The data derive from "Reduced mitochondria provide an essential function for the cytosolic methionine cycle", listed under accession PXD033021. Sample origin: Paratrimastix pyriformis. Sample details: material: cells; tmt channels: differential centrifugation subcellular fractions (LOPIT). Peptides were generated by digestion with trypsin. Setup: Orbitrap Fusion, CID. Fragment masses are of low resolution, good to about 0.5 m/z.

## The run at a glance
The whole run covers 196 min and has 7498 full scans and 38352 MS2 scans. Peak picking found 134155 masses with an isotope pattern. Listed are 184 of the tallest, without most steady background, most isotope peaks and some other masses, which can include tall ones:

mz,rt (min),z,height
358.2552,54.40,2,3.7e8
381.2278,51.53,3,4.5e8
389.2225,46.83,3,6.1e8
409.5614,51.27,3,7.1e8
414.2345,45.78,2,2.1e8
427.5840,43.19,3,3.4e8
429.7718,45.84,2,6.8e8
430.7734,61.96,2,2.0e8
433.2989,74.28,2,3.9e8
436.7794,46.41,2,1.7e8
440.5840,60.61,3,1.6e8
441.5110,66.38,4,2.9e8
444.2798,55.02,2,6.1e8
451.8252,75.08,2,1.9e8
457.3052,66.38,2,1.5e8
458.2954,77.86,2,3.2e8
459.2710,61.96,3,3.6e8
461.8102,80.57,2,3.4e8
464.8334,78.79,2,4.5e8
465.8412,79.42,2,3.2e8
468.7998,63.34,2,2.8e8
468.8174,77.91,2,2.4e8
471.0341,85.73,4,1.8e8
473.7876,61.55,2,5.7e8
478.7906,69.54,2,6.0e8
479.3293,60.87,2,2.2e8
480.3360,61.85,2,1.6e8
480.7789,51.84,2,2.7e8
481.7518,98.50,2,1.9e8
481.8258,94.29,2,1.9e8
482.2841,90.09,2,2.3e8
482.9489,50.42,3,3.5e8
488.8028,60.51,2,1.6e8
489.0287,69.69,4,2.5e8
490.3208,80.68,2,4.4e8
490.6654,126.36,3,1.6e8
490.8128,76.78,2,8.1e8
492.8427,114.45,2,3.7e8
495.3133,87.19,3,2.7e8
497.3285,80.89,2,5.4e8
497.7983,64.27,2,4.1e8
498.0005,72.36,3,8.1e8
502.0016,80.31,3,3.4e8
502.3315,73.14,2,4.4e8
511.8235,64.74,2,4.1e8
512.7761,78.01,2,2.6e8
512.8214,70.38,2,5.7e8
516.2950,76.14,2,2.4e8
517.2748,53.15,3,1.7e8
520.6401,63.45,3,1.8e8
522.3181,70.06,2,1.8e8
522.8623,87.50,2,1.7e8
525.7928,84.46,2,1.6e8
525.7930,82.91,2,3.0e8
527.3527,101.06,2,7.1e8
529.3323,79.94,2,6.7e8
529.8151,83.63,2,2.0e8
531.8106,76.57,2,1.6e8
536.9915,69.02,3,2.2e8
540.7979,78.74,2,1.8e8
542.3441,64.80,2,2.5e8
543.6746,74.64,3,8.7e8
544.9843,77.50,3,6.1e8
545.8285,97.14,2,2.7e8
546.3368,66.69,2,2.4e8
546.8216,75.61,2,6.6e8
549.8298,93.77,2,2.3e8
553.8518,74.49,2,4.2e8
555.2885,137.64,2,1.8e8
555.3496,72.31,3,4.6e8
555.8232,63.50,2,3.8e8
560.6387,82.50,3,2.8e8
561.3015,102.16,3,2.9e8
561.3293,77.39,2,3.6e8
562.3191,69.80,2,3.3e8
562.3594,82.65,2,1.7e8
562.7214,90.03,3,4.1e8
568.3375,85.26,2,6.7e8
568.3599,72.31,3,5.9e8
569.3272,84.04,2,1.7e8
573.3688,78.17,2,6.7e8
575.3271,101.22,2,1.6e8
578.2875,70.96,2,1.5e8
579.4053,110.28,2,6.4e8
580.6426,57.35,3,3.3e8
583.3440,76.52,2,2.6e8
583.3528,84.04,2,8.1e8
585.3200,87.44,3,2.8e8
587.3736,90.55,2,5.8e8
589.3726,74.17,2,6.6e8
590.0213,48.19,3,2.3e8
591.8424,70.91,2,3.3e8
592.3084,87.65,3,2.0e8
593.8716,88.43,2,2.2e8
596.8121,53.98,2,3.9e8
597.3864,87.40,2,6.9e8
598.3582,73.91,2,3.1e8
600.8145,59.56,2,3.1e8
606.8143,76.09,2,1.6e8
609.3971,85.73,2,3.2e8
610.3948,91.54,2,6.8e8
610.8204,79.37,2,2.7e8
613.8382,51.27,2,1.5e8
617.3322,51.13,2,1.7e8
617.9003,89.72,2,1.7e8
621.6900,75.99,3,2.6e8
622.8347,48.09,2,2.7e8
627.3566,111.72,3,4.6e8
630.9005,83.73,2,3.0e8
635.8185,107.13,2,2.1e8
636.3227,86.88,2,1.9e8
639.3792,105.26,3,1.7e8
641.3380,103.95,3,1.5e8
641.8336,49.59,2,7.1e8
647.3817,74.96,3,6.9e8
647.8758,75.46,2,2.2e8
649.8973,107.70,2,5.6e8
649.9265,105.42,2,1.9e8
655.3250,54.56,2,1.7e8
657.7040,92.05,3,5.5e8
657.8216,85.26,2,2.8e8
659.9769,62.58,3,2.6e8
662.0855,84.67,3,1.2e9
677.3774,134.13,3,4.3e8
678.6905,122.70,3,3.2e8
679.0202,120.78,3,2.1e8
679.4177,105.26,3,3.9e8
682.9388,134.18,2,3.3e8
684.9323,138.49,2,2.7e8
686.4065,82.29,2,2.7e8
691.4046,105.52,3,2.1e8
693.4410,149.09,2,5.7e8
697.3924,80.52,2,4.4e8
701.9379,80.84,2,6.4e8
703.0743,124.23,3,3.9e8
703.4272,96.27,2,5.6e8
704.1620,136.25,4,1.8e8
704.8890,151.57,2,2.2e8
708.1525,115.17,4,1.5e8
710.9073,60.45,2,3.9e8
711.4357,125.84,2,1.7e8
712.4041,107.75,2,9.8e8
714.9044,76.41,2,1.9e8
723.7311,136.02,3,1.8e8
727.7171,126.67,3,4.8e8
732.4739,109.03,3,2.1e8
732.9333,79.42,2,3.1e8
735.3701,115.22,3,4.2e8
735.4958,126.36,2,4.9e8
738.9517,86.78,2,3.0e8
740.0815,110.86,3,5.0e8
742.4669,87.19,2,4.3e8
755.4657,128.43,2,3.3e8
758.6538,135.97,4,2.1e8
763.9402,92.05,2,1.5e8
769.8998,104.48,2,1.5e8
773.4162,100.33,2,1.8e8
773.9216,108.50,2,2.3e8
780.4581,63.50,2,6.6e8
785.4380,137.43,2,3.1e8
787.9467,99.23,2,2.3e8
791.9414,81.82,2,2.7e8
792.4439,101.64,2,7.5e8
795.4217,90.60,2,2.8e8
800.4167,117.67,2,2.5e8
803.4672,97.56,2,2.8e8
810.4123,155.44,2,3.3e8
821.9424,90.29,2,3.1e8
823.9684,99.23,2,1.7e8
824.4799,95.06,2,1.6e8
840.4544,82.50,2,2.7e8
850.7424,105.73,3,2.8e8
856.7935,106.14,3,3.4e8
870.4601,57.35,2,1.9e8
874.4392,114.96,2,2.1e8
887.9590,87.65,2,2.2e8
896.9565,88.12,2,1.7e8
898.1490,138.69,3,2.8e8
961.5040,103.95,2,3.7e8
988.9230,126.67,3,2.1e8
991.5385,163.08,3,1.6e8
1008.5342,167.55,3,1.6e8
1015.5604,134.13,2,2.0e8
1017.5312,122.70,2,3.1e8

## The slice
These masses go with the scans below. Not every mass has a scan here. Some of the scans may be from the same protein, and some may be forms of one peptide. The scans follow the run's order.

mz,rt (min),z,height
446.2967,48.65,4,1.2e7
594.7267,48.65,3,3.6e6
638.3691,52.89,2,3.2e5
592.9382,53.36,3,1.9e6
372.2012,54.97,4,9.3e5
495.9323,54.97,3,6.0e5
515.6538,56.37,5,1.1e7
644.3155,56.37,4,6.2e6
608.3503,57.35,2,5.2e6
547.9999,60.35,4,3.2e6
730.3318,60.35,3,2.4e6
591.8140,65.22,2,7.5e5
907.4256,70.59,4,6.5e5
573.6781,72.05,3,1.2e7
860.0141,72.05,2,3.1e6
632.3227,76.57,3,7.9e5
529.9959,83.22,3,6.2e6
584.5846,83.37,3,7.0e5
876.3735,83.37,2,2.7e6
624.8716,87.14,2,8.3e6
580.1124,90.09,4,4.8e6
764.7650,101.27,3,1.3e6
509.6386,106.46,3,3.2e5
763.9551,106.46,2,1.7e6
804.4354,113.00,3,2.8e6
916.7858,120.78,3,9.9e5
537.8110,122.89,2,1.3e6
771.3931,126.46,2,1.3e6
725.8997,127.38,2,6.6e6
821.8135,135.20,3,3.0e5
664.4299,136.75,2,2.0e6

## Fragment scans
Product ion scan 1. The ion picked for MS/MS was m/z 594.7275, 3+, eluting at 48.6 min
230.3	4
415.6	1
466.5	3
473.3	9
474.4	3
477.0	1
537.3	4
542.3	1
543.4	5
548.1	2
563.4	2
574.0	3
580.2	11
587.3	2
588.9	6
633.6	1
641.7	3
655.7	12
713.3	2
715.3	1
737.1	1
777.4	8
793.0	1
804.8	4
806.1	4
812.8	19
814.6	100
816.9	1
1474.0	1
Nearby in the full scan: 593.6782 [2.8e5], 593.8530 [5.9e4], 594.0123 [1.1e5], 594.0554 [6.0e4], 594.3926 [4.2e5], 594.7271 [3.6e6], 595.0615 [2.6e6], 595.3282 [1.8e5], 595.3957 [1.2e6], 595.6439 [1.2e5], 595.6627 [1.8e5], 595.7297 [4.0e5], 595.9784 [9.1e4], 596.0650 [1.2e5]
Best hit: [TMT6plex]-K[TMT6plex]TYTK[TMT6plex]PK[TMT6plex]
Confidence: 0.90
Protein: 40S ribosomal protein S27a (PAPYR_4558, A0ABQ8UM12)
Ion assignments:
| m/z | ion |
|---|---|
| 466.5 | y4(2+) |
| 473.3 | y2 |
| 474.4 | y2+i |
| 587.3 | b1 |
| 588.9 | precursor-H2O(3+) |
| 655.7 | b5(2+) |

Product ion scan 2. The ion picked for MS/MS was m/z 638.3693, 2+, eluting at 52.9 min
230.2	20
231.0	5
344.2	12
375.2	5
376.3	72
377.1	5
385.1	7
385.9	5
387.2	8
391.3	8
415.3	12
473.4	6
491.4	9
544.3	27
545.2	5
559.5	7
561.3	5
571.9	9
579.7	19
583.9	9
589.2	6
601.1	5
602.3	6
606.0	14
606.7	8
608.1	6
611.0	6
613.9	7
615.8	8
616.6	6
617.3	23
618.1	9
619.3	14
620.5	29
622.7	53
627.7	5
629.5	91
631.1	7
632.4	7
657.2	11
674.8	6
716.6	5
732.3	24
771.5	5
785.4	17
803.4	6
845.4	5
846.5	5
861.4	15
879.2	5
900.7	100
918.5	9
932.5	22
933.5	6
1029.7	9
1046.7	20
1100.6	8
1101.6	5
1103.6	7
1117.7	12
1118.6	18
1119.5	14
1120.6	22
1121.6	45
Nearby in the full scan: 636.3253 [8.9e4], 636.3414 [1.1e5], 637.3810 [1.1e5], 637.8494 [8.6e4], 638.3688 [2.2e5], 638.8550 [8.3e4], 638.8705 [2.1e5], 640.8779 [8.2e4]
Best hit: [TMT6plex]-NAEIQDK[TMT6plex]
Confidence: 0.99
Protein: Krr family protein (PAPYR_2613, A0ABQ8UUD5)
Ion assignments:
| m/z | ion |
|---|---|
| 344.2 | b1 |
| 376.3 | y1 |
| 387.2 | a2 |
| 415.3 | b2 |
| 491.4 | y2 |
| 544.3 | b3 |
| 545.2 | b3+i |
| 602.3 | y3-NH3 |
| 619.3 | y3 |
| 629.5 | precursor-H2O(2+) |
| 657.2 | b4 |
| 732.3 | y4 |
| 785.4 | b5 |
| 861.4 | y5 |
| 900.7 | b6 |
| 932.5 | y6 |
| 933.5 | y6+i |

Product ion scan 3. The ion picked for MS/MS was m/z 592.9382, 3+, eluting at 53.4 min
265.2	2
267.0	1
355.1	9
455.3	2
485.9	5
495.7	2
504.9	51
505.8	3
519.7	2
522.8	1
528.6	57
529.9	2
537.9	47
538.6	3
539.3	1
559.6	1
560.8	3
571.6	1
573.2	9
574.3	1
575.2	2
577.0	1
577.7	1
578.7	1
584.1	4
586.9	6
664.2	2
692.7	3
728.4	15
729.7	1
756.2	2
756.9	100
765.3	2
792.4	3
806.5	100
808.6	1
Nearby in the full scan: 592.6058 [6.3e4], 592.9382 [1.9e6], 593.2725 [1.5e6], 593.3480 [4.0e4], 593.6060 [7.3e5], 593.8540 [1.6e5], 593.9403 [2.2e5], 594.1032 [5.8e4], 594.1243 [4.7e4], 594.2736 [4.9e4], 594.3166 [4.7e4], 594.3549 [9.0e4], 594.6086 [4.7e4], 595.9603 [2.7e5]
Best hit: [TMT6plex]-REC[Carbamidomethyl]PHEEC[Carbamidomethyl]GAGVF
Confidence: 0.99
Protein: 40S ribosomal protein S27a (PAPYR_4558, A0ABQ8UM12)
Ion assignments:
| m/z | ion |
|---|---|
| 455.3 | b5(2+) |
| 504.9 | b11(3+) |
| 519.7 | b6(2+) |
| 537.9 | b12(3+) |
| 664.2 | b8(2+) |
| 692.7 | b9(2+) |
| 728.4 | b10(2+) |
| 756.9 | b11(2+) |
| 806.5 | b12(2+) |

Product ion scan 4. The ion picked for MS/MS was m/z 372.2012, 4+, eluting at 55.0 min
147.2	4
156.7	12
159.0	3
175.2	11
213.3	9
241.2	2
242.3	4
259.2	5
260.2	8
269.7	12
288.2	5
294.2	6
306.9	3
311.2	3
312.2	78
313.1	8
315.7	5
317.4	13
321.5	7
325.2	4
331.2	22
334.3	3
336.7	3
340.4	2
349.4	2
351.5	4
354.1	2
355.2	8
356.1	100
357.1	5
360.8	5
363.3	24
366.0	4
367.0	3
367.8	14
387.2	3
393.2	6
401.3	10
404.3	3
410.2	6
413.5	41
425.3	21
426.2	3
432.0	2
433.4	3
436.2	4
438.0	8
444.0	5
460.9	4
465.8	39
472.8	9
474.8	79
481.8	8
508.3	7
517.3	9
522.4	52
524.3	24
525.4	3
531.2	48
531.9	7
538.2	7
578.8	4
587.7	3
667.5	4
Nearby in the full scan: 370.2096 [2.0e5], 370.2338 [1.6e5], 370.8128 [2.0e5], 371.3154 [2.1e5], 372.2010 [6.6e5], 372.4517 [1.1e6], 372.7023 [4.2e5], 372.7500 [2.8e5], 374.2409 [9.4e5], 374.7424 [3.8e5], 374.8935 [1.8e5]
Best hit: [TMT6plex]-YMHSAELLHR
Confidence: 0.99
Protein: Mitogen-activated protein kinase (PAPYR_8005, A0ABQ8UBN5)
Ion assignments:
| m/z | ion |
|---|---|
| 156.7 | y2(2+) |
| 175.2 | y1 |
| 213.3 | y3(2+) |
| 269.7 | y4(2+) |
| 312.2 | y2 |
| 331.2 | b3(2+) |
| 367.8 | precursor-H2O(4+) |
| 393.2 | b1 |
| 401.3 | b5-H2O(2+) |
| 413.5 | y7(2+) |
| 425.3 | y3 |
| 426.2 | y3+i |
| 465.8 | b6-H2O(2+) |
| 472.8 | y8-H2O(2+) |
| 474.8 | b6(2+) |
| 522.4 | b7-H2O(2+) |
| 524.3 | b2 |
| 525.4 | b2+i |
| 531.2 | b7(2+) |
| 667.5 | y5 |

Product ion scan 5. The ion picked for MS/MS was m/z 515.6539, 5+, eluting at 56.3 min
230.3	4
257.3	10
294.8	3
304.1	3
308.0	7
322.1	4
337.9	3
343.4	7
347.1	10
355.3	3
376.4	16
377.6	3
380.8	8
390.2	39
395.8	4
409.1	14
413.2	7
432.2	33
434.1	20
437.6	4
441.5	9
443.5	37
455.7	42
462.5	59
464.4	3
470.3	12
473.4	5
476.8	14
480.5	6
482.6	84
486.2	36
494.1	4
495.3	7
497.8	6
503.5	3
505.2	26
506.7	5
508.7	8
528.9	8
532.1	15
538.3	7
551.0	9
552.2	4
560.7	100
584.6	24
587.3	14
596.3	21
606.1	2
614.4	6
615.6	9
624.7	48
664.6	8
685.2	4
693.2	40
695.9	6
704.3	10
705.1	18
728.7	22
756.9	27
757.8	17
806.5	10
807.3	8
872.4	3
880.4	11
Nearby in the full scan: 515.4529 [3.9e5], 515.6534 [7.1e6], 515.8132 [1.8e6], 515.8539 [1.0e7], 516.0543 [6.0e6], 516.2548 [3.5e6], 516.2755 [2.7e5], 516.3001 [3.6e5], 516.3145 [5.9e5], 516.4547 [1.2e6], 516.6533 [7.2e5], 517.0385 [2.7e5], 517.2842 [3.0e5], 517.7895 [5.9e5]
Relative to scan 3, this peptide measures about 797.44 Da heavier. Shared peaks include that scan's b5(2+), b8(2+), b9(2+), b10(2+), b11(2+), b11(3+) and b12(2+).
Best hit: [TMT6plex]-REC[Carbamidomethyl]PHEEC[Carbamidomethyl]GAGVFMATHK[TMT6plex]
Confidence: 0.99
Protein: 40S ribosomal protein S27a (PAPYR_4558, A0ABQ8UM12)
Ion assignments:
| m/z | ion |
|---|---|
| 257.3 | y2(2+) |
| 376.4 | y1 |
| 377.6 | y1+i |
| 455.7 | b5(2+) |
| 462.5 | b9(3+) |
| 486.2 | b10(3+) |
| 505.2 | b11(3+) |
| 532.1 | y7(2+) or b12-H2O(3+) |
| 584.6 | b7(2+) |
| 614.4 | y3 |
| 624.7 | y10(2+) |
| 664.6 | b8(2+) |
| 693.2 | b9(2+) |
| 704.3 | y11(2+) |
| 728.7 | b10(2+) |
| 756.9 | b11(2+) |
| 806.5 | b12(2+) |

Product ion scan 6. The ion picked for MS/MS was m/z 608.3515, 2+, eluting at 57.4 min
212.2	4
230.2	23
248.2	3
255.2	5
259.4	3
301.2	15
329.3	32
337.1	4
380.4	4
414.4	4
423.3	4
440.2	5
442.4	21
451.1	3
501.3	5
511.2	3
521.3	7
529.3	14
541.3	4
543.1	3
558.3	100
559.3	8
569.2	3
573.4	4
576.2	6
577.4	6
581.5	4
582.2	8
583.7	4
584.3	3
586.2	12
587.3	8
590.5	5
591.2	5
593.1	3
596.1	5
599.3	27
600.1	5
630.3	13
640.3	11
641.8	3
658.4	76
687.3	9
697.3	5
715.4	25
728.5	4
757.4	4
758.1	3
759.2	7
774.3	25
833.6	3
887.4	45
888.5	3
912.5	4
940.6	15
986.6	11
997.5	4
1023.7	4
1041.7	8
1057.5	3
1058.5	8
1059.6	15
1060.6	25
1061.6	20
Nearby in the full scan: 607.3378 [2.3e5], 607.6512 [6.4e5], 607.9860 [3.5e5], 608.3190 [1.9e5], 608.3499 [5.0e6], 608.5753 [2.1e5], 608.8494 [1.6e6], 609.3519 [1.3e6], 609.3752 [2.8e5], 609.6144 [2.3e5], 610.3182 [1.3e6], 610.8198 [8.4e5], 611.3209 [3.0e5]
Best hit: [TMT6plex]-VLSEGPQTR
Confidence: 0.90
Protein: Uncharacterized protein (PAPYR_6280, A0ABQ8UFH3)
Ion assignments:
| m/z | ion |
|---|---|
| 301.2 | a1 |
| 329.3 | b1 |
| 414.4 | a2 |
| 442.4 | b2 |
| 529.3 | b3 |
| 541.3 | y5-NH3 |
| 558.3 | y5 |
| 559.3 | y5+i |
| 599.3 | precursor-H2O(2+) |
| 658.4 | b4 |
| 687.3 | y6 |
| 715.4 | b5 |
| 757.4 | y7-NH3 |
| 774.3 | y7 |
| 887.4 | y8 |
| 888.5 | y8+i |
| 912.5 | a7 |
| 940.6 | b7 |
| 1041.7 | b8 |

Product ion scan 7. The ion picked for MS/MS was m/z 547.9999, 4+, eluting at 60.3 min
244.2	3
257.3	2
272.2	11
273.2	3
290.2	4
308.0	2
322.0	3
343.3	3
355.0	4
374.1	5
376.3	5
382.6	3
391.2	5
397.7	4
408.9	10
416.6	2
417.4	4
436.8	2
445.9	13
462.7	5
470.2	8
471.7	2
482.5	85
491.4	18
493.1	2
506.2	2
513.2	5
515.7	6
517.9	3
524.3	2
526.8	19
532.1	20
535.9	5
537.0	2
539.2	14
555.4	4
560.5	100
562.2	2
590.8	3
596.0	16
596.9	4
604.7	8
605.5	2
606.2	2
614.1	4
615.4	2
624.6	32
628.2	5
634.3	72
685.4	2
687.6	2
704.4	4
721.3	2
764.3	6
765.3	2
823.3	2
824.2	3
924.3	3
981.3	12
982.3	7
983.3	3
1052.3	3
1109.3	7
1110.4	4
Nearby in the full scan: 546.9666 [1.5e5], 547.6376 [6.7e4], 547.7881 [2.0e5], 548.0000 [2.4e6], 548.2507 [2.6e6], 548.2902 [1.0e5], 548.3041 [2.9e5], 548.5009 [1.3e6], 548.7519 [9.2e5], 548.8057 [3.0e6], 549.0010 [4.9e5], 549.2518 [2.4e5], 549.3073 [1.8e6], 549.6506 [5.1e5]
Relative to scan 5, the neutral mass is about 385.26 Da lighter. Shared peaks include scan 5's y1, y2(2+), y10(2+) and y11(2+). Moved by the same mass, divided by the ion's charge: that scan's b10(2+) to 535.9 (b9(2+) here).
Best hit: EC[Carbamidomethyl]PHEEC[Carbamidomethyl]GAGVFMATHK[TMT6plex]
Confidence: 0.99
Protein: 40S ribosomal protein S27a (PAPYR_4558, A0ABQ8UM12)
Ion assignments:
| m/z | ion |
|---|---|
| 257.3 | y2(2+) |
| 272.2 | b2-H2O |
| 290.2 | b2 |
| 343.3 | y4(2+) |
| 376.3 | y1 |
| 408.9 | y5(2+) |
| 470.2 | y11(3+) |
| 482.5 | y6(2+) |
| 491.4 | b8-H2O(2+) |
| 506.2 | b4-H2O |
| 526.8 | b9-H2O(2+) |
| 532.1 | y7(2+) |
| 535.9 | b9(2+) |
| 560.5 | y8(2+) |
| 596.0 | y9(2+) |
| 624.6 | y10(2+) |
| 634.3 | y15(3+) |
| 704.4 | y11(2+) |
| 764.3 | b6-H2O |
| 765.3 | b6-H2O+i |
| 924.3 | b7-H2O |
| 981.3 | b8-H2O |
| 982.3 | b8-H2O+i |
| 1052.3 | b9-H2O |

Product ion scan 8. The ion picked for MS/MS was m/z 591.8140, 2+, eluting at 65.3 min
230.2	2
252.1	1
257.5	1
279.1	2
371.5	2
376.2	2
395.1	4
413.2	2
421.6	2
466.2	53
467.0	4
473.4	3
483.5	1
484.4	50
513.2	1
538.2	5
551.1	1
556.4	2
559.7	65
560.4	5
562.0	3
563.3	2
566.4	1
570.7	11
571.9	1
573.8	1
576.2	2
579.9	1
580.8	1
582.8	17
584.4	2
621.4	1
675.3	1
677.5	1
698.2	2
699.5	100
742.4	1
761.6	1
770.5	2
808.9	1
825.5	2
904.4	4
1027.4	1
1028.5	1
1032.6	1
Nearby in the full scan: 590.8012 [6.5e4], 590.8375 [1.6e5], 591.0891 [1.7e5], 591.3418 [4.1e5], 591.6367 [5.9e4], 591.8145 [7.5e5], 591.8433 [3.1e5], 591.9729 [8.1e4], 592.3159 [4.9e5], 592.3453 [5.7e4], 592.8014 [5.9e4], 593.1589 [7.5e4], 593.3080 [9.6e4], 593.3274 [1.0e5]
Best hit: unidentified

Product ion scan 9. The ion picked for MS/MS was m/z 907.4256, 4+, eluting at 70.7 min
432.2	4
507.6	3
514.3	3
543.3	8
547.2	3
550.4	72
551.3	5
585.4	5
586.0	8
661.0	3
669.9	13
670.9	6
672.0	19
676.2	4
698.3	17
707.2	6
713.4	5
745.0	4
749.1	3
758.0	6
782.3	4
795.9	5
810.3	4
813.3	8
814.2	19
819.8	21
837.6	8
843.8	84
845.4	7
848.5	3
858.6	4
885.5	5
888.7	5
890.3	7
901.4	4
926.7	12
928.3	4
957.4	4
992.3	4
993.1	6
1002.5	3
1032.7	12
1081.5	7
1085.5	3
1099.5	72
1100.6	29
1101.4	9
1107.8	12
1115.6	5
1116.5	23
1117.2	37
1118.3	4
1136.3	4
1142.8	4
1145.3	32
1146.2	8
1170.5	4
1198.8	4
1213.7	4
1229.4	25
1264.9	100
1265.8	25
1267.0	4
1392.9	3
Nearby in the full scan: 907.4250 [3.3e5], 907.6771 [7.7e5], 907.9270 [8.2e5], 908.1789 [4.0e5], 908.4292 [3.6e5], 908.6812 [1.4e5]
Best hit: [TMT6plex]-AAAAAQGDEAQEATEAHPDPAGPAAPTGPAEDQER
Confidence: 0.99
Protein: Serine/threonine-protein kinase PRP4 (PAPYR_3873, A0ABQ8ULT1)
Ion assignments:
| m/z | ion |
|---|---|
| 432.2 | y3 |
| 514.3 | b4 |
| 547.2 | y4 |
| 550.4 | y10(2+) |
| 585.4 | b5 |
| 669.9 | y13(2+) |
| 672.0 | b12(2+) |
| 676.2 | y5 |
| 698.3 | y14(2+) |
| 713.4 | b6 |
| 885.5 | b8 |
| 888.7 | y18(2+) |
| 901.4 | y8 |
| 926.7 | b17(2+) |
| 1002.5 | y9 |
| 1032.7 | b19(2+) |
| 1085.5 | b10 |
| 1099.5 | y10 |
| 1100.6 | y10+i |
| 1107.8 | y22(2+) or b21-H2O(2+) |
| 1116.5 | b21(2+) |
| 1145.3 | b22(2+) |
| 1170.5 | y11 |
| 1213.7 | b11 |
| 1229.4 | b24(2+) |
| 1264.9 | b25(2+) |

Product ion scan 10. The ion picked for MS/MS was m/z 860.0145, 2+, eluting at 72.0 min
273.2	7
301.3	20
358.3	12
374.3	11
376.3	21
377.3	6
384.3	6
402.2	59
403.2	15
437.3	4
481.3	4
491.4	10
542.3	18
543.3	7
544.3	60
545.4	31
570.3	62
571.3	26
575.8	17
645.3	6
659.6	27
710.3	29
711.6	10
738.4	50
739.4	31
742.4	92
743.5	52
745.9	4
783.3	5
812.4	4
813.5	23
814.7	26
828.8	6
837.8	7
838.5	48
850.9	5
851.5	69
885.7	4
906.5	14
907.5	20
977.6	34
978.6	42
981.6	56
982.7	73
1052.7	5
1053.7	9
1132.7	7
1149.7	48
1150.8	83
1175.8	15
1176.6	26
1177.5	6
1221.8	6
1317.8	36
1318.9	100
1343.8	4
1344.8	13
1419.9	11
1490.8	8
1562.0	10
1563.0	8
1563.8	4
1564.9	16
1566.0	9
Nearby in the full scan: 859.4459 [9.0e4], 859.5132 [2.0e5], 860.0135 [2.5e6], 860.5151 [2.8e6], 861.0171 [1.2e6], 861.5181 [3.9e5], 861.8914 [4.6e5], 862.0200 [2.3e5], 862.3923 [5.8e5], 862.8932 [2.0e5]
Best hit: [TMT6plex]-ATPAPAPAAPTPAK[TMT6plex]
Confidence: 0.99
Protein: Uncharacterized protein (PAPYR_10294, A0ABQ8UDI0)
Ion assignments:
| m/z | ion |
|---|---|
| 273.2 | a1 |
| 301.3 | b1 |
| 358.3 | y1-H2O |
| 374.3 | a2 |
| 376.3 | y1 |
| 377.3 | y1+i |
| 384.3 | b2-H2O |
| 402.2 | b2 |
| 403.2 | b2+i |
| 481.3 | b3-H2O |
| 491.4 | y8(2+) |
| 542.3 | a4 |
| 544.3 | y3 |
| 570.3 | b4 |
| 571.3 | b4+i |
| 575.8 | y10(2+) |
| 645.3 | y4 |
| 659.6 | y12(2+) |
| 710.3 | y13(2+) or a6 |
| 738.4 | b6 |
| 739.4 | b6+i |
| 742.4 | y5 |
| 743.5 | y5+i |
| 813.5 | y6 |
| 850.9 | precursor-H2O(2+) |
| 906.5 | b8 |
| 977.6 | b9 |
| 981.6 | y8 |
| 1052.7 | y9 |
| 1132.7 | y10-NH3 |
| 1149.7 | y10 |
| 1175.8 | b11 |
| 1317.8 | y12 |
| 1343.8 | b13 |

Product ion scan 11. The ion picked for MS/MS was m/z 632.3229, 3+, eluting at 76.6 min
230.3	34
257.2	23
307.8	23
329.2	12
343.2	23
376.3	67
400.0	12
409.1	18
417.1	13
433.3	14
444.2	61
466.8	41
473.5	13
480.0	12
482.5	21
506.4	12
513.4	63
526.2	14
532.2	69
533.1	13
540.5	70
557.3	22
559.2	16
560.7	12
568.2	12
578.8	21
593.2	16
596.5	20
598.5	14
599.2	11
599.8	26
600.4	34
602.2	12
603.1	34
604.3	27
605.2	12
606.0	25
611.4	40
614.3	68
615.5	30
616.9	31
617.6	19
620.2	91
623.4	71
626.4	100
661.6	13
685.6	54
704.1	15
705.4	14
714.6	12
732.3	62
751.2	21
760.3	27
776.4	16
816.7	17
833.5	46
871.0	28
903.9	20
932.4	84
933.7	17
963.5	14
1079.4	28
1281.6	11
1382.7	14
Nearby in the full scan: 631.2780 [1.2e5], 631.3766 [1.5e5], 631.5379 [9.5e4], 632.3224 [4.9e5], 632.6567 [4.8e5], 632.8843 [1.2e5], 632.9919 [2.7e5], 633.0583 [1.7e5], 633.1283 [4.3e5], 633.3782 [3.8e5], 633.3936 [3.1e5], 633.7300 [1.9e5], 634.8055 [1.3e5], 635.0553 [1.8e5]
Against scan 7, the neutral mass is about 294.02 Da lighter. The peaks in common include scan 7's y1, y2(2+), y4(2+), y6(2+), y7(2+) and y8(2+).
Best hit: [TMT6plex]-EEC[Carbamidomethyl]GAGVFMATHK[TMT6plex]
Confidence: 0.99
Protein: 40S ribosomal protein S27a (PAPYR_4558, A0ABQ8UM12)
Ion assignments:
| m/z | ion |
|---|---|
| 257.2 | y2(2+) |
| 307.8 | y3(2+) |
| 343.2 | y4(2+) |
| 376.3 | y1 |
| 417.1 | b6(2+) |
| 466.8 | b7(2+) |
| 473.5 | y6-H2O(2+) |
| 482.5 | y6(2+) |
| 513.4 | y2 |
| 532.2 | y7(2+) |
| 540.5 | b8(2+) |
| 560.7 | y8(2+) |
| 606.0 | b9(2+) |
| 614.3 | y3 |
| 615.5 | y3+i |
| 620.2 | a3 |
| 626.4 | precursor-H2O(3+) |
| 685.6 | y4 |
| 705.4 | b4 |
| 776.4 | b5 |
| 816.7 | y5 |
| 833.5 | b6 |
| 932.4 | b7 |
| 963.5 | y6 |
| 1079.4 | b8 |
| 1281.6 | b10 |
| 1382.7 | b11 |

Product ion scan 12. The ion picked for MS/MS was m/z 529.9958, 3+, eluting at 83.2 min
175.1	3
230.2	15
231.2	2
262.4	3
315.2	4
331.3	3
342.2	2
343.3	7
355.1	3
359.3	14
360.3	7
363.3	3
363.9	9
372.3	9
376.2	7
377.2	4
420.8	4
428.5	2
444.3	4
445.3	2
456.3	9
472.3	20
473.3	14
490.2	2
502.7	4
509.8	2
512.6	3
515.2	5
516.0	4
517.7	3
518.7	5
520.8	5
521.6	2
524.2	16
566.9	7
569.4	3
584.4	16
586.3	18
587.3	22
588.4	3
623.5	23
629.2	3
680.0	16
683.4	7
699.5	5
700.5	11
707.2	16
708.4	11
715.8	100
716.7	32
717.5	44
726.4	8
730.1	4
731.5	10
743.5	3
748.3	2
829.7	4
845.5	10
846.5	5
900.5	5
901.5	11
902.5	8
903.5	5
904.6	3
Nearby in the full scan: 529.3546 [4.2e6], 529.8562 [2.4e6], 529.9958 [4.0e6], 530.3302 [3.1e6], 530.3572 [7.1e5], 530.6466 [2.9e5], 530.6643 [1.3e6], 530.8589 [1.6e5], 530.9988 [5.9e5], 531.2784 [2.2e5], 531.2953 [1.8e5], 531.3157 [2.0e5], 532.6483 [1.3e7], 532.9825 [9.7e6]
Best hit: [TMT6plex]-LLQFNPNK[TMT6plex]R
Confidence: 0.85
Protein: Mitogen-activated protein kinase (PAPYR_8005, A0ABQ8UBN5)
Ion assignments:
| m/z | ion |
|---|---|
| 175.1 | y1 |
| 315.2 | a1 |
| 343.3 | b1 |
| 372.3 | y4(2+) |
| 456.3 | b2 |
| 472.3 | b6(2+) |
| 502.7 | y6(2+) |
| 524.2 | precursor-H2O(3+) |
| 566.9 | y7(2+) |
| 584.4 | b3 |
| 623.5 | y8(2+) |
| 726.4 | y4-NH3 |
| 731.5 | b4 |
| 743.5 | y4 |
| 845.5 | b5 |
| 846.5 | b5+i |

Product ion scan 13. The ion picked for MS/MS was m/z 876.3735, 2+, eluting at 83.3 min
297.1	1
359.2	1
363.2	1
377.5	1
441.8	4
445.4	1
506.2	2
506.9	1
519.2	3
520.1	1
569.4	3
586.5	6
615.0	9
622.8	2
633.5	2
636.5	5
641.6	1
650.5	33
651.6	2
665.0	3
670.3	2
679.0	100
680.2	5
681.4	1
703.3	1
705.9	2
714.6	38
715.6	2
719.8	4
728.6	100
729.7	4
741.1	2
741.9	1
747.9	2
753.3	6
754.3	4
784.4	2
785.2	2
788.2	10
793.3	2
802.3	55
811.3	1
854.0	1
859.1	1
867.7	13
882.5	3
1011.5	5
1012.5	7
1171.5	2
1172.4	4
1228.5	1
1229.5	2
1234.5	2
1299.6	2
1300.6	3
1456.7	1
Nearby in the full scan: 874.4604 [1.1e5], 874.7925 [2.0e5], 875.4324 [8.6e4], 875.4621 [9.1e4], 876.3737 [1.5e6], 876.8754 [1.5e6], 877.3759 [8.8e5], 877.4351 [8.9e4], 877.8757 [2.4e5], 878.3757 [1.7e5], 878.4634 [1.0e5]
Best hit: [TMT6plex]-EC[Carbamidomethyl]PHEEC[Carbamidomethyl]GAGVFM
Confidence: 0.99
Protein: 40S ribosomal protein S27a (PAPYR_4558, A0ABQ8UM12)
Ion assignments:
| m/z | ion |
|---|---|
| 519.2 | b2 |
| 520.1 | b2+i |
| 615.0 | b8(2+) |
| 650.5 | b9(2+) |
| 679.0 | b10(2+) |
| 728.6 | b11(2+) |
| 753.3 | b4 |
| 802.3 | b12(2+) |
| 867.7 | precursor-H2O(2+) |
| 882.5 | b5 |
| 1011.5 | b6 |
| 1171.5 | b7 |
| 1228.5 | b8 |
| 1299.6 | b9 |

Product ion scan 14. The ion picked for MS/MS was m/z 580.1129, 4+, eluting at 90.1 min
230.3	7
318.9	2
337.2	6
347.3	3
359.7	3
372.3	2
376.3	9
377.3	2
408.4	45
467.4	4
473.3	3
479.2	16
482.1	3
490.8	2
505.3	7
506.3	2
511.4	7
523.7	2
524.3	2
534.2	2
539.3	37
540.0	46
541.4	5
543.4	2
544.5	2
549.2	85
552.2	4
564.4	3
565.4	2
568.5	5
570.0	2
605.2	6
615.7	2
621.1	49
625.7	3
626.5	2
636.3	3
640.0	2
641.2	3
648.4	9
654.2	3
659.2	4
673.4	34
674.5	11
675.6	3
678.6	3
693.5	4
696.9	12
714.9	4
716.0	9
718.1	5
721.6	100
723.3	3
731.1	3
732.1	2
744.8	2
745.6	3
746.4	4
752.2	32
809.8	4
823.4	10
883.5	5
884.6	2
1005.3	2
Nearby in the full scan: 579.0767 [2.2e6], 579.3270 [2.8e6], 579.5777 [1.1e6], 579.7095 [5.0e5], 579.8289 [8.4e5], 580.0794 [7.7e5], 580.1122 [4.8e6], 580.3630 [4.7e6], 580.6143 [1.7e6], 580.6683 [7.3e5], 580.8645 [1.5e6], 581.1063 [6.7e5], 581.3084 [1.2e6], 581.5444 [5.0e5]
Best hit: [TMT6plex]-LK[TMT6plex]DFDK[TMT6plex]PLPAEK[TMT6plex]
Confidence: 0.99
Protein: RRP15-like protein (PAPYR_3575, A0ABQ8UQ78)
Ion assignments:
| m/z | ion |
|---|---|
| 376.3 | y1 |
| 377.3 | y1+i |
| 408.4 | b3(2+) |
| 479.2 | b6(3+) |
| 505.3 | y2 |
| 506.3 | y2+i |
| 539.3 | b5(2+) |
| 549.2 | b8(3+) |
| 621.1 | y7(2+) |
| 648.4 | b11(3+) |
| 673.4 | y4 |
| 674.5 | y4+i |
| 678.6 | y8(2+) |
| 718.1 | b6(2+) |
| 752.2 | y9(2+) |
| 823.4 | b8(2+) |
| 883.5 | y6 |
| 884.6 | y6+i |

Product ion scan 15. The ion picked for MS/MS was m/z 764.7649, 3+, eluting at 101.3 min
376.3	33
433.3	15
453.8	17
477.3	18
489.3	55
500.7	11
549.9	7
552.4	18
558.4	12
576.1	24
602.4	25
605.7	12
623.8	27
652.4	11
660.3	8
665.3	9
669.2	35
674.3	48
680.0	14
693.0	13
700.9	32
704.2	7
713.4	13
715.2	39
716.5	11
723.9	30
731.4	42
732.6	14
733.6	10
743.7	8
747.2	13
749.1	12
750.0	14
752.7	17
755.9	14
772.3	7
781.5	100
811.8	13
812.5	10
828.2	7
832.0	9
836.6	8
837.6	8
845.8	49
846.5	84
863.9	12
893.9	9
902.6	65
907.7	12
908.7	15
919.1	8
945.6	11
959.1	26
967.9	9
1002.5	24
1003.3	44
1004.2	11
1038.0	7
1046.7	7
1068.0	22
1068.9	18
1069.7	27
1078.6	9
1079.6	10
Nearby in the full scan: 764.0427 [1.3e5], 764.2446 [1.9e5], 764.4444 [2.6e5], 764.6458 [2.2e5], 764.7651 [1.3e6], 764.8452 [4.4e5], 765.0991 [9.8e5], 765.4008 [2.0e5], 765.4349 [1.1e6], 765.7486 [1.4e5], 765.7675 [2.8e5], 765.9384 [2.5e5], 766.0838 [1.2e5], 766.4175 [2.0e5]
Best hit: [TMT6plex]-QVRPNAYGMTVDEIIK[TMT6plex]
Confidence: 0.99
Protein: Krr family protein (PAPYR_2613, A0ABQ8UUD5)
Ion assignments:
| m/z | ion |
|---|---|
| 376.3 | y1 |
| 489.3 | y2 |
| 558.4 | b8(2+) |
| 602.4 | y3 |
| 623.8 | b9(2+) |
| 665.3 | b10-H2O(2+) |
| 674.3 | b10(2+) |
| 723.9 | b11(2+) |
| 731.4 | y4 |
| 732.6 | y4+i |
| 772.3 | b12-H2O(2+) |
| 781.5 | b12(2+) |
| 845.8 | b13(2+) |
| 846.5 | y5 |
| 902.6 | b14(2+) |
| 945.6 | y6 |
| 959.1 | b15(2+) or y15-H2O(2+) |
| 967.9 | y15(2+) |
| 1046.7 | y7 |

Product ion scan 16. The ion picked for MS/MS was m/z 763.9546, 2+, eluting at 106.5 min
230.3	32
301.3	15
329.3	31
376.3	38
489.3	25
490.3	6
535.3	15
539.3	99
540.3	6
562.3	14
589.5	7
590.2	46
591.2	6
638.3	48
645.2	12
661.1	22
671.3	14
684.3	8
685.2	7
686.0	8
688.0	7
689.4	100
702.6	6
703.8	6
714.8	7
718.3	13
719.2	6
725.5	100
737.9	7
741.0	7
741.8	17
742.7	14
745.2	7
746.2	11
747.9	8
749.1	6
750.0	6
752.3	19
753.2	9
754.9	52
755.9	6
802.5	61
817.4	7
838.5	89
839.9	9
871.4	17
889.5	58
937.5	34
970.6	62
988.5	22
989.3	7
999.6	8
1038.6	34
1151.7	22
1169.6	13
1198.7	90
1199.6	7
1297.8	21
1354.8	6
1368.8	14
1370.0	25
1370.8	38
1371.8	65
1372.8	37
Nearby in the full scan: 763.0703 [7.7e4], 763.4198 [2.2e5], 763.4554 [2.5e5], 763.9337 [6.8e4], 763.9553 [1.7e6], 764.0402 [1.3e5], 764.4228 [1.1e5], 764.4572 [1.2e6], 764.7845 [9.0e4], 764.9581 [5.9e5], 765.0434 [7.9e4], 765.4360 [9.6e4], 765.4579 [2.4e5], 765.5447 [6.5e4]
Best hit: [TMT6plex]-VC[Carbamidomethyl]TVLSVYK[TMT6plex]
Confidence: 0.99
Protein: Uncharacterized protein (PAPYR_6280, A0ABQ8UFH3)
Ion assignments:
| m/z | ion |
|---|---|
| 301.3 | a1 |
| 329.3 | b1 |
| 376.3 | y1 |
| 489.3 | b2 |
| 490.3 | b2+i |
| 539.3 | y2 |
| 540.3 | y2+i |
| 562.3 | a3 |
| 590.2 | b3 |
| 591.2 | b3+i |
| 638.3 | y3 |
| 671.3 | b4-H2O |
| 689.4 | b4 |
| 725.5 | y4 |
| 754.9 | precursor-H2O(2+) |
| 802.5 | b5 |
| 838.5 | y5 |
| 889.5 | b6 |
| 937.5 | y6 |
| 970.6 | b7-H2O |
| 988.5 | b7 |
| 1038.6 | y7 |
| 1151.7 | b8 |
| 1198.7 | y8 |
| 1199.6 | y8+i |

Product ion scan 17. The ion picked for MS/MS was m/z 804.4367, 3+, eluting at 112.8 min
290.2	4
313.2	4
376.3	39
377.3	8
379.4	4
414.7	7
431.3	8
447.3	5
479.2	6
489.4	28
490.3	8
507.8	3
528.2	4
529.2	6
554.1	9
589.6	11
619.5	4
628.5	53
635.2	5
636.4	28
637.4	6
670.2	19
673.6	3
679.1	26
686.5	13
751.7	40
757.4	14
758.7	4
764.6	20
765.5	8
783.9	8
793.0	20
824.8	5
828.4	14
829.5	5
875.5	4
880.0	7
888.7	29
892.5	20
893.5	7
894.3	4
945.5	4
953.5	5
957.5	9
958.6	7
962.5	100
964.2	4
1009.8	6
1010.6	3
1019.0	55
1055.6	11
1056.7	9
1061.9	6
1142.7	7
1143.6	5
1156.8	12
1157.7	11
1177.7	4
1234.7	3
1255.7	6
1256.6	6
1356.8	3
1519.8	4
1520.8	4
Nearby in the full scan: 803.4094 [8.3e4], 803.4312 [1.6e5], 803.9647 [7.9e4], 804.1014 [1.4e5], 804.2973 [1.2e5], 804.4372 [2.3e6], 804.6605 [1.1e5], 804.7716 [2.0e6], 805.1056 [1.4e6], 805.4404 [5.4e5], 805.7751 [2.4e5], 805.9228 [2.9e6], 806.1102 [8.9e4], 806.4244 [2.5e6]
Best hit: [TMT6plex]-SNPSAAAEGQLTYQQFLK[TMT6plex]
Confidence: 0.99
Protein: Krr family protein (PAPYR_2613, A0ABQ8UUD5)
Ion assignments:
| m/z | ion |
|---|---|
| 376.3 | y1 |
| 377.3 | y1+i |
| 431.3 | b2 |
| 489.4 | y2 |
| 490.3 | y2+i |
| 507.8 | b9(2+) |
| 628.5 | b11(2+) |
| 636.4 | y3 |
| 637.4 | y3+i |
| 679.1 | b12(2+) |
| 686.5 | b5 |
| 751.7 | b13-H2O(2+) |
| 757.4 | b6 |
| 764.6 | y4 |
| 765.5 | y4+i |
| 828.4 | b7 |
| 829.5 | b7+i |
| 875.5 | y5-NH3 |
| 888.7 | b15(2+) |
| 892.5 | y5 |
| 893.5 | y5+i |
| 957.5 | b8 |
| 958.6 | b8+i |
| 962.5 | b16(2+) |
| 1019.0 | b17(2+) |
| 1055.6 | y6 |
| 1056.7 | y6+i |
| 1142.7 | b10 |
| 1143.6 | b10+i |
| 1156.8 | y7 |
| 1157.7 | y7+i |
| 1255.7 | b11 |
| 1256.6 | b11+i |
| 1356.8 | b12 |
| 1519.8 | b13 |
| 1520.8 | b13+i |

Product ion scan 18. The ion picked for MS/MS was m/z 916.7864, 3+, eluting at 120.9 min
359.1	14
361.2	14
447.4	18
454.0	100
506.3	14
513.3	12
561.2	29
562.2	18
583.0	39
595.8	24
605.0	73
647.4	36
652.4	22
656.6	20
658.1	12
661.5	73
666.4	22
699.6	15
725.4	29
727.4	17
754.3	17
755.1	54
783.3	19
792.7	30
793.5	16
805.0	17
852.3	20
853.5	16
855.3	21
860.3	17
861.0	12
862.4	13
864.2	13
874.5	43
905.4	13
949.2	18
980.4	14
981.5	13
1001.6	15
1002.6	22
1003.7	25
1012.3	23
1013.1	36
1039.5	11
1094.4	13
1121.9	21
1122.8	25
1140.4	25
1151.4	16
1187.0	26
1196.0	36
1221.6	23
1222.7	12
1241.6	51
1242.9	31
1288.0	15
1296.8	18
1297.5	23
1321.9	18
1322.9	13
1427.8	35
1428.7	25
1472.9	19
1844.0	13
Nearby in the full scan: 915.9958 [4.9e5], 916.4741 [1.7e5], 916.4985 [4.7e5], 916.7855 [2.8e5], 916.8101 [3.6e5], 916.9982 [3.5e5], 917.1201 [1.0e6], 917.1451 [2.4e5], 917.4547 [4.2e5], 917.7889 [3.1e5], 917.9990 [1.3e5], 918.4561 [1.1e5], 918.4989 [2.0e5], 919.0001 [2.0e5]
Best hit: [TMT6plex]-FK[TMT6plex]GDSQSIWTC[Carbamidomethyl]QWC[Carbamidomethyl]FPSR
Confidence: 0.99
Protein: Uncharacterized protein (PAPYR_10294, A0ABQ8UDI0)
Ion assignments:
| m/z | ion |
|---|---|
| 359.1 | y3 |
| 454.0 | b4(2+) |
| 506.3 | y4 |
| 561.2 | b6(2+) |
| 605.0 | b7(2+) |
| 661.5 | b8(2+) |
| 666.4 | y5 |
| 805.0 | b10(2+) |
| 852.3 | y6 |
| 949.2 | b12(2+) |
| 980.4 | y7 |
| 1121.9 | b6 or b14(2+) |
| 1140.4 | y8 |
| 1196.0 | b15(2+) |
| 1241.6 | y9 |
| 1288.0 | b17(2+) |
| 1321.9 | b8 |
| 1322.9 | b8+i |
| 1427.8 | y10 |
| 1428.7 | y10+i |

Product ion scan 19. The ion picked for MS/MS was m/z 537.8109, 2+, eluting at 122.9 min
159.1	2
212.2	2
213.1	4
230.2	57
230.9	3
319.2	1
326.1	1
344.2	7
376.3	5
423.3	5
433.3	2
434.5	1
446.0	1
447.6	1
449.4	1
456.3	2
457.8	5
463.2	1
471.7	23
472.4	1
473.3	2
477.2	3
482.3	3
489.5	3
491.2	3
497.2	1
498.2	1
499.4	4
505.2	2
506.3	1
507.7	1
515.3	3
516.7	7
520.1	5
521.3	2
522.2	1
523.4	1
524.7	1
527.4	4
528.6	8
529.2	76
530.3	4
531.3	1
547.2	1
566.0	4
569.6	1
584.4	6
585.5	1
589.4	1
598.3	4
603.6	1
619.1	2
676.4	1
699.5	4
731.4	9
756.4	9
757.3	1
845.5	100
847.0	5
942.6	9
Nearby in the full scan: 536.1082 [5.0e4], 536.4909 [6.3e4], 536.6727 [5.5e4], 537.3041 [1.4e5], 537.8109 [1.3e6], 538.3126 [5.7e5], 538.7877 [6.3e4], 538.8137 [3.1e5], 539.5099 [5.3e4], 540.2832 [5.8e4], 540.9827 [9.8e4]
Against scan 12, the neutral mass is about 513.36 Da lighter. The peaks in common include scan 12's b2, b3, b4 and b5. Moved by the same mass: that scan's y4 to 230.2 (y2 here).
Best hit: [TMT6plex]-LLQFNPN
Confidence: 0.98
Protein: Mitogen-activated protein kinase (PAPYR_8005, A0ABQ8UBN5)
Ion assignments:
| m/z | ion |
|---|---|
| 213.1 | y2-NH3 |
| 230.2 | y2 |
| 344.2 | y3 |
| 456.3 | b2 |
| 491.2 | y4 |
| 529.2 | precursor-H2O(2+) |
| 584.4 | b3 |
| 585.5 | b3+i |
| 731.4 | b4 |
| 845.5 | b5 |
| 942.6 | b6 |

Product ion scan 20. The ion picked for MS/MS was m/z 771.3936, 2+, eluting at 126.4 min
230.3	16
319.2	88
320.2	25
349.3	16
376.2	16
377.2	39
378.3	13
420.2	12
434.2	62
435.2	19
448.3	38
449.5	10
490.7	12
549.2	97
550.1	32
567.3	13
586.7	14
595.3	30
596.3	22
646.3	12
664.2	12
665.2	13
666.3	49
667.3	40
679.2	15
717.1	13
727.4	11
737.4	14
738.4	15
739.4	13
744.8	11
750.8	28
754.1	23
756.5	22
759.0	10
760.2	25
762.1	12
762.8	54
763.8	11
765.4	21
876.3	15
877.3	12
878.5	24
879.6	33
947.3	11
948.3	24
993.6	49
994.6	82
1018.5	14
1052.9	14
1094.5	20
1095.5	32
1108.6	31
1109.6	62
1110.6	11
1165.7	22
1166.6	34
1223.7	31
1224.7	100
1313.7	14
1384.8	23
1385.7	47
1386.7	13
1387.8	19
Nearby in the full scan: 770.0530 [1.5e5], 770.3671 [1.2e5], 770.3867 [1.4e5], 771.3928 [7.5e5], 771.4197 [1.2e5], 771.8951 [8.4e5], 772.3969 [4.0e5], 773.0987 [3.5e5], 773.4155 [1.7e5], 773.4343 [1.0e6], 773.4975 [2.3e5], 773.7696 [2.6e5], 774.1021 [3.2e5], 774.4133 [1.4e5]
Best hit: unknown

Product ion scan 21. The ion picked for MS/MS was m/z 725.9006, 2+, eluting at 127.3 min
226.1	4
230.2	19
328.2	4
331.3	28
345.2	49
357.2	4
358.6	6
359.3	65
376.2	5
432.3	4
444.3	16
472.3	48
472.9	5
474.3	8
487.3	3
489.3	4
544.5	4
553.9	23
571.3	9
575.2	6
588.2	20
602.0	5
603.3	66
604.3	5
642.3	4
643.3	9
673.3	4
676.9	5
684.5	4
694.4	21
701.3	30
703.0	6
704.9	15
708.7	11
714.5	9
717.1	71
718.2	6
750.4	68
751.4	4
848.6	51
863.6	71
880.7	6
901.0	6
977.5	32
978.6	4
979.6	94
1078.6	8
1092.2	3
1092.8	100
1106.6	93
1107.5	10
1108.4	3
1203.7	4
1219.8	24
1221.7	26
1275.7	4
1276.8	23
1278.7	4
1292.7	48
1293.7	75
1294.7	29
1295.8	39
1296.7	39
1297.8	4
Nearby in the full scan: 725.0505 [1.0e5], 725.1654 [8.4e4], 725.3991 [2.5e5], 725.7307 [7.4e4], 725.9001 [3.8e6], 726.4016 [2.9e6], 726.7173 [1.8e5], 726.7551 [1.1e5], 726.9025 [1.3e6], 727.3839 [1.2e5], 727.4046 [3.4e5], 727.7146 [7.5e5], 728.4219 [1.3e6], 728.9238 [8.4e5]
Best hit: [TMT6plex]-EIMFLNELGR
Confidence: 0.99
Protein: Mitogen-activated protein kinase (PAPYR_8005, A0ABQ8UBN5)
Ion assignments:
| m/z | ion |
|---|---|
| 328.2 | y3-NH3 |
| 331.3 | a1 |
| 345.2 | y3 |
| 359.3 | b1 |
| 444.3 | a2 |
| 472.3 | b2 |
| 474.3 | y4 |
| 571.3 | y5-NH3 |
| 588.2 | y5 |
| 603.3 | b3 |
| 604.3 | b3+i |
| 684.5 | y6-NH3 |
| 701.3 | y6 |
| 717.1 | precursor-H2O(2+) |
| 750.4 | b4 |
| 751.4 | b4+i |
| 848.6 | y7 |
| 863.6 | b5 |
| 977.5 | b6 |
| 978.6 | b6+i |
| 979.6 | y8 |
| 1078.6 | a7 |
| 1092.8 | y9 |
| 1106.6 | b7 |
| 1107.5 | b7+i |
| 1219.8 | b8 |
| 1276.8 | b9 |

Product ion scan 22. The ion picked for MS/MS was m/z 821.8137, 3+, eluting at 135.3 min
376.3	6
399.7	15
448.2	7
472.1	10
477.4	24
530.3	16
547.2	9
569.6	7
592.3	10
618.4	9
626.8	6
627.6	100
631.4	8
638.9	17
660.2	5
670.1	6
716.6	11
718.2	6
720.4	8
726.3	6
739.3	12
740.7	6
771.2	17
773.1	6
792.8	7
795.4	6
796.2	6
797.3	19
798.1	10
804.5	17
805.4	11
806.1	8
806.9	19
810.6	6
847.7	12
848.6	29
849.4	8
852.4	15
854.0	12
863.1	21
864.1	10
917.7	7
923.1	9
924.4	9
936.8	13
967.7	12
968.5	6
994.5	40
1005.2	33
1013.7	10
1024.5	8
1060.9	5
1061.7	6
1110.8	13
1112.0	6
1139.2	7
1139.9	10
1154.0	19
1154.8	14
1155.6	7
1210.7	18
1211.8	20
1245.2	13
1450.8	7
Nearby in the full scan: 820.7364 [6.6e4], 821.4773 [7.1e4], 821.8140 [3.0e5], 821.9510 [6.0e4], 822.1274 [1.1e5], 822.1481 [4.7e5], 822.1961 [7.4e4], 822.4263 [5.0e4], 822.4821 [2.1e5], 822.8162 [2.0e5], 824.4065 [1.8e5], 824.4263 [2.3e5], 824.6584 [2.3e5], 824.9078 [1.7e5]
Best hit: unidentified

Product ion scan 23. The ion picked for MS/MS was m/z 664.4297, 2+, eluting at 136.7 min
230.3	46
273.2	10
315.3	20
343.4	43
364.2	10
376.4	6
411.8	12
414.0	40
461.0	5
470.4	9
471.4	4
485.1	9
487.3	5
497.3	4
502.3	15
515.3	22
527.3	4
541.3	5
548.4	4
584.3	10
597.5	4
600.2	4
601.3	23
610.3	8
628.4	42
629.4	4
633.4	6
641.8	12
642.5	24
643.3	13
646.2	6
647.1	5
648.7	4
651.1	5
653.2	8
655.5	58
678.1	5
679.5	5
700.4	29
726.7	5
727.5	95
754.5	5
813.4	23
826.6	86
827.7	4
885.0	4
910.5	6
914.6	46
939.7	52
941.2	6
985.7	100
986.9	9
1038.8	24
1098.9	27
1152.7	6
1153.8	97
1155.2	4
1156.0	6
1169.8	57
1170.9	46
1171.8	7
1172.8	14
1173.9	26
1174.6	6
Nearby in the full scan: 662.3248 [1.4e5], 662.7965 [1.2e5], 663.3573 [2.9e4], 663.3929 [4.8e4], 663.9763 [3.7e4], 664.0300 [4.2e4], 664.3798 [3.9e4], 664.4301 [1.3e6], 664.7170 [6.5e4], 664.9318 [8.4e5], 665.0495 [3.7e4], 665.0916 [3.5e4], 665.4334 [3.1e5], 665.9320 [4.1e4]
Best hit: [TMT6plex]-LATLVVLVDR
Confidence: 0.99
Protein: CATSPERD/E C-terminal domain-containing protein (PAPYR_2962, A0ABQ8UTP0)
Ion assignments:
| m/z | ion |
|---|---|
| 273.2 | y2-NH3 |
| 315.3 | a1 |
| 343.4 | b1 |
| 414.0 | b2 |
| 487.3 | a3 |
| 497.3 | b3-H2O |
| 502.3 | y4 |
| 515.3 | b3 |
| 584.3 | y5-NH3 |
| 601.3 | y5 |
| 628.4 | b4 |
| 629.4 | b4+i |
| 655.5 | precursor-H2O(2+) |
| 700.4 | y6 |
| 727.5 | b5 |
| 813.4 | y7 |
| 826.6 | b6 |
| 827.7 | b6+i |
| 914.6 | y8 |
| 939.7 | b7 |
| 985.7 | y9 |
| 1038.8 | b8 |
| 1153.8 | b9 |

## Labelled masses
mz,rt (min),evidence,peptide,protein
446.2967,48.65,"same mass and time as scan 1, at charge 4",[TMT6plex]-K[TMT6plex]TYTK[TMT6plex]PK[TMT6plex],40S ribosomal protein S27a (A0ABQ8UM12)
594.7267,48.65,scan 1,[TMT6plex]-K[TMT6plex]TYTK[TMT6plex]PK[TMT6plex],40S ribosomal protein S27a (A0ABQ8UM12)
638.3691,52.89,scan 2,[TMT6plex]-NAEIQDK[TMT6plex],Krr family protein (A0ABQ8UUD5)
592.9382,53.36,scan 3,[TMT6plex]-REC[Carbamidomethyl]PHEEC[Carbamidomethyl]GAGVF,40S ribosomal protein S27a (A0ABQ8UM12)
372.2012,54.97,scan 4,[TMT6plex]-YMHSAELLHR,Mitogen-activated protein kinase (A0ABQ8UBN5)
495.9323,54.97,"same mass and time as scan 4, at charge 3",[TMT6plex]-YMHSAELLHR,Mitogen-activated protein kinase (A0ABQ8UBN5)
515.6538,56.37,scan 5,[TMT6plex]-REC[Carbamidomethyl]PHEEC[Carbamidomethyl]GAGVFMATHK[TMT6plex],40S ribosomal protein S27a (A0ABQ8UM12)
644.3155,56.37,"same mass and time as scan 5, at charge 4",[TMT6plex]-REC[Carbamidomethyl]PHEEC[Carbamidomethyl]GAGVFMATHK[TMT6plex],40S ribosomal protein S27a (A0ABQ8UM12)
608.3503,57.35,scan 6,[TMT6plex]-VLSEGPQTR,Uncharacterized protein (A0ABQ8UFH3)
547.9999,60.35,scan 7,EC[Carbamidomethyl]PHEEC[Carbamidomethyl]GAGVFMATHK[TMT6plex],40S ribosomal protein S27a (A0ABQ8UM12)
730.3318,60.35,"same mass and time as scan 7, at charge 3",EC[Carbamidomethyl]PHEEC[Carbamidomethyl]GAGVFMATHK[TMT6plex],40S ribosomal protein S27a (A0ABQ8UM12)
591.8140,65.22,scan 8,unknown,-
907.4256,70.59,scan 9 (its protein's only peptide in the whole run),[TMT6plex]-AAAAAQGDEAQEATEAHPDPAGPAAPTGPAEDQER,Serine/threonine-protein kinase PRP4 (A0ABQ8ULT1) (rests on one peptide)
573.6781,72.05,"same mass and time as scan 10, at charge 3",[TMT6plex]-ATPAPAPAAPTPAK[TMT6plex],Uncharacterized protein (A0ABQ8UDI0)
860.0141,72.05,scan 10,[TMT6plex]-ATPAPAPAAPTPAK[TMT6plex],Uncharacterized protein (A0ABQ8UDI0)
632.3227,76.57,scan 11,[TMT6plex]-EEC[Carbamidomethyl]GAGVFMATHK[TMT6plex],40S ribosomal protein S27a (A0ABQ8UM12)
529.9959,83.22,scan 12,[TMT6plex]-LLQFNPNK[TMT6plex]R,Mitogen-activated protein kinase (A0ABQ8UBN5)
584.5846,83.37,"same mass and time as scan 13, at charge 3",[TMT6plex]-EC[Carbamidomethyl]PHEEC[Carbamidomethyl]GAGVFM,40S ribosomal protein S27a (A0ABQ8UM12)
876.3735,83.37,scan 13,[TMT6plex]-EC[Carbamidomethyl]PHEEC[Carbamidomethyl]GAGVFM,40S ribosomal protein S27a (A0ABQ8UM12)
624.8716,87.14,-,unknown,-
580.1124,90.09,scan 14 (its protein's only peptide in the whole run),[TMT6plex]-LK[TMT6plex]DFDK[TMT6plex]PLPAEK[TMT6plex],RRP15-like protein (A0ABQ8UQ78) (rests on one peptide)
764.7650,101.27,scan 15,[TMT6plex]-QVRPNAYGMTVDEIIK[TMT6plex],Krr family protein (A0ABQ8UUD5)
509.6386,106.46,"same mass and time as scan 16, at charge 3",[TMT6plex]-VC[Carbamidomethyl]TVLSVYK[TMT6plex],Uncharacterized protein (A0ABQ8UFH3)
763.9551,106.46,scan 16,[TMT6plex]-VC[Carbamidomethyl]TVLSVYK[TMT6plex],Uncharacterized protein (A0ABQ8UFH3)
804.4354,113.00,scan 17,[TMT6plex]-SNPSAAAEGQLTYQQFLK[TMT6plex],Krr family protein (A0ABQ8UUD5)
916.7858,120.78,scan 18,[TMT6plex]-FK[TMT6plex]GDSQSIWTC[Carbamidomethyl]QWC[Carbamidomethyl]FPSR,Uncharacterized protein (A0ABQ8UDI0)
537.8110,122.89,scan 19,[TMT6plex]-LLQFNPN,Mitogen-activated protein kinase (A0ABQ8UBN5)
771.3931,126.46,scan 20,unknown,-
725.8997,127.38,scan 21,[TMT6plex]-EIMFLNELGR,Mitogen-activated protein kinase (A0ABQ8UBN5)
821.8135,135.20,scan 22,unknown,-
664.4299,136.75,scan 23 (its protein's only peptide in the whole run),[TMT6plex]-LATLVVLVDR,CATSPERD/E C-terminal domain-containing protein (A0ABQ8UTP0) (rests on one peptide)

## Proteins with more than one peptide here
- Scans 1, 3, 5, 7, 11 and 13: 6 peptides of 40S ribosomal protein S27a (PAPYR_4558, A0ABQ8UM12). These scans cover residues 27-33 and 63-80 of its 102 residues.
- Scans 2, 15 and 17: 3 peptides of Krr family protein (PAPYR_2613, A0ABQ8UUD5). These scans cover residues 196-213, 437-443 and 602-617 of its 710 residues.
- Scans 4, 12, 19 and 21: 4 peptides of Mitogen-activated protein kinase (PAPYR_8005, A0ABQ8UBN5). These scans cover residues 60-69, 126-135 and 283-291 of its 550 residues.
- Scans 6 and 16: 2 peptides of Uncharacterized protein (PAPYR_6280, A0ABQ8UFH3). These scans cover residues 100-108 and 122-130 of its 384 residues.
- Scans 10 and 18: 2 peptides of Uncharacterized protein (PAPYR_10294, A0ABQ8UDI0). These scans cover residues 12-29 and 164-177 of its 367 residues.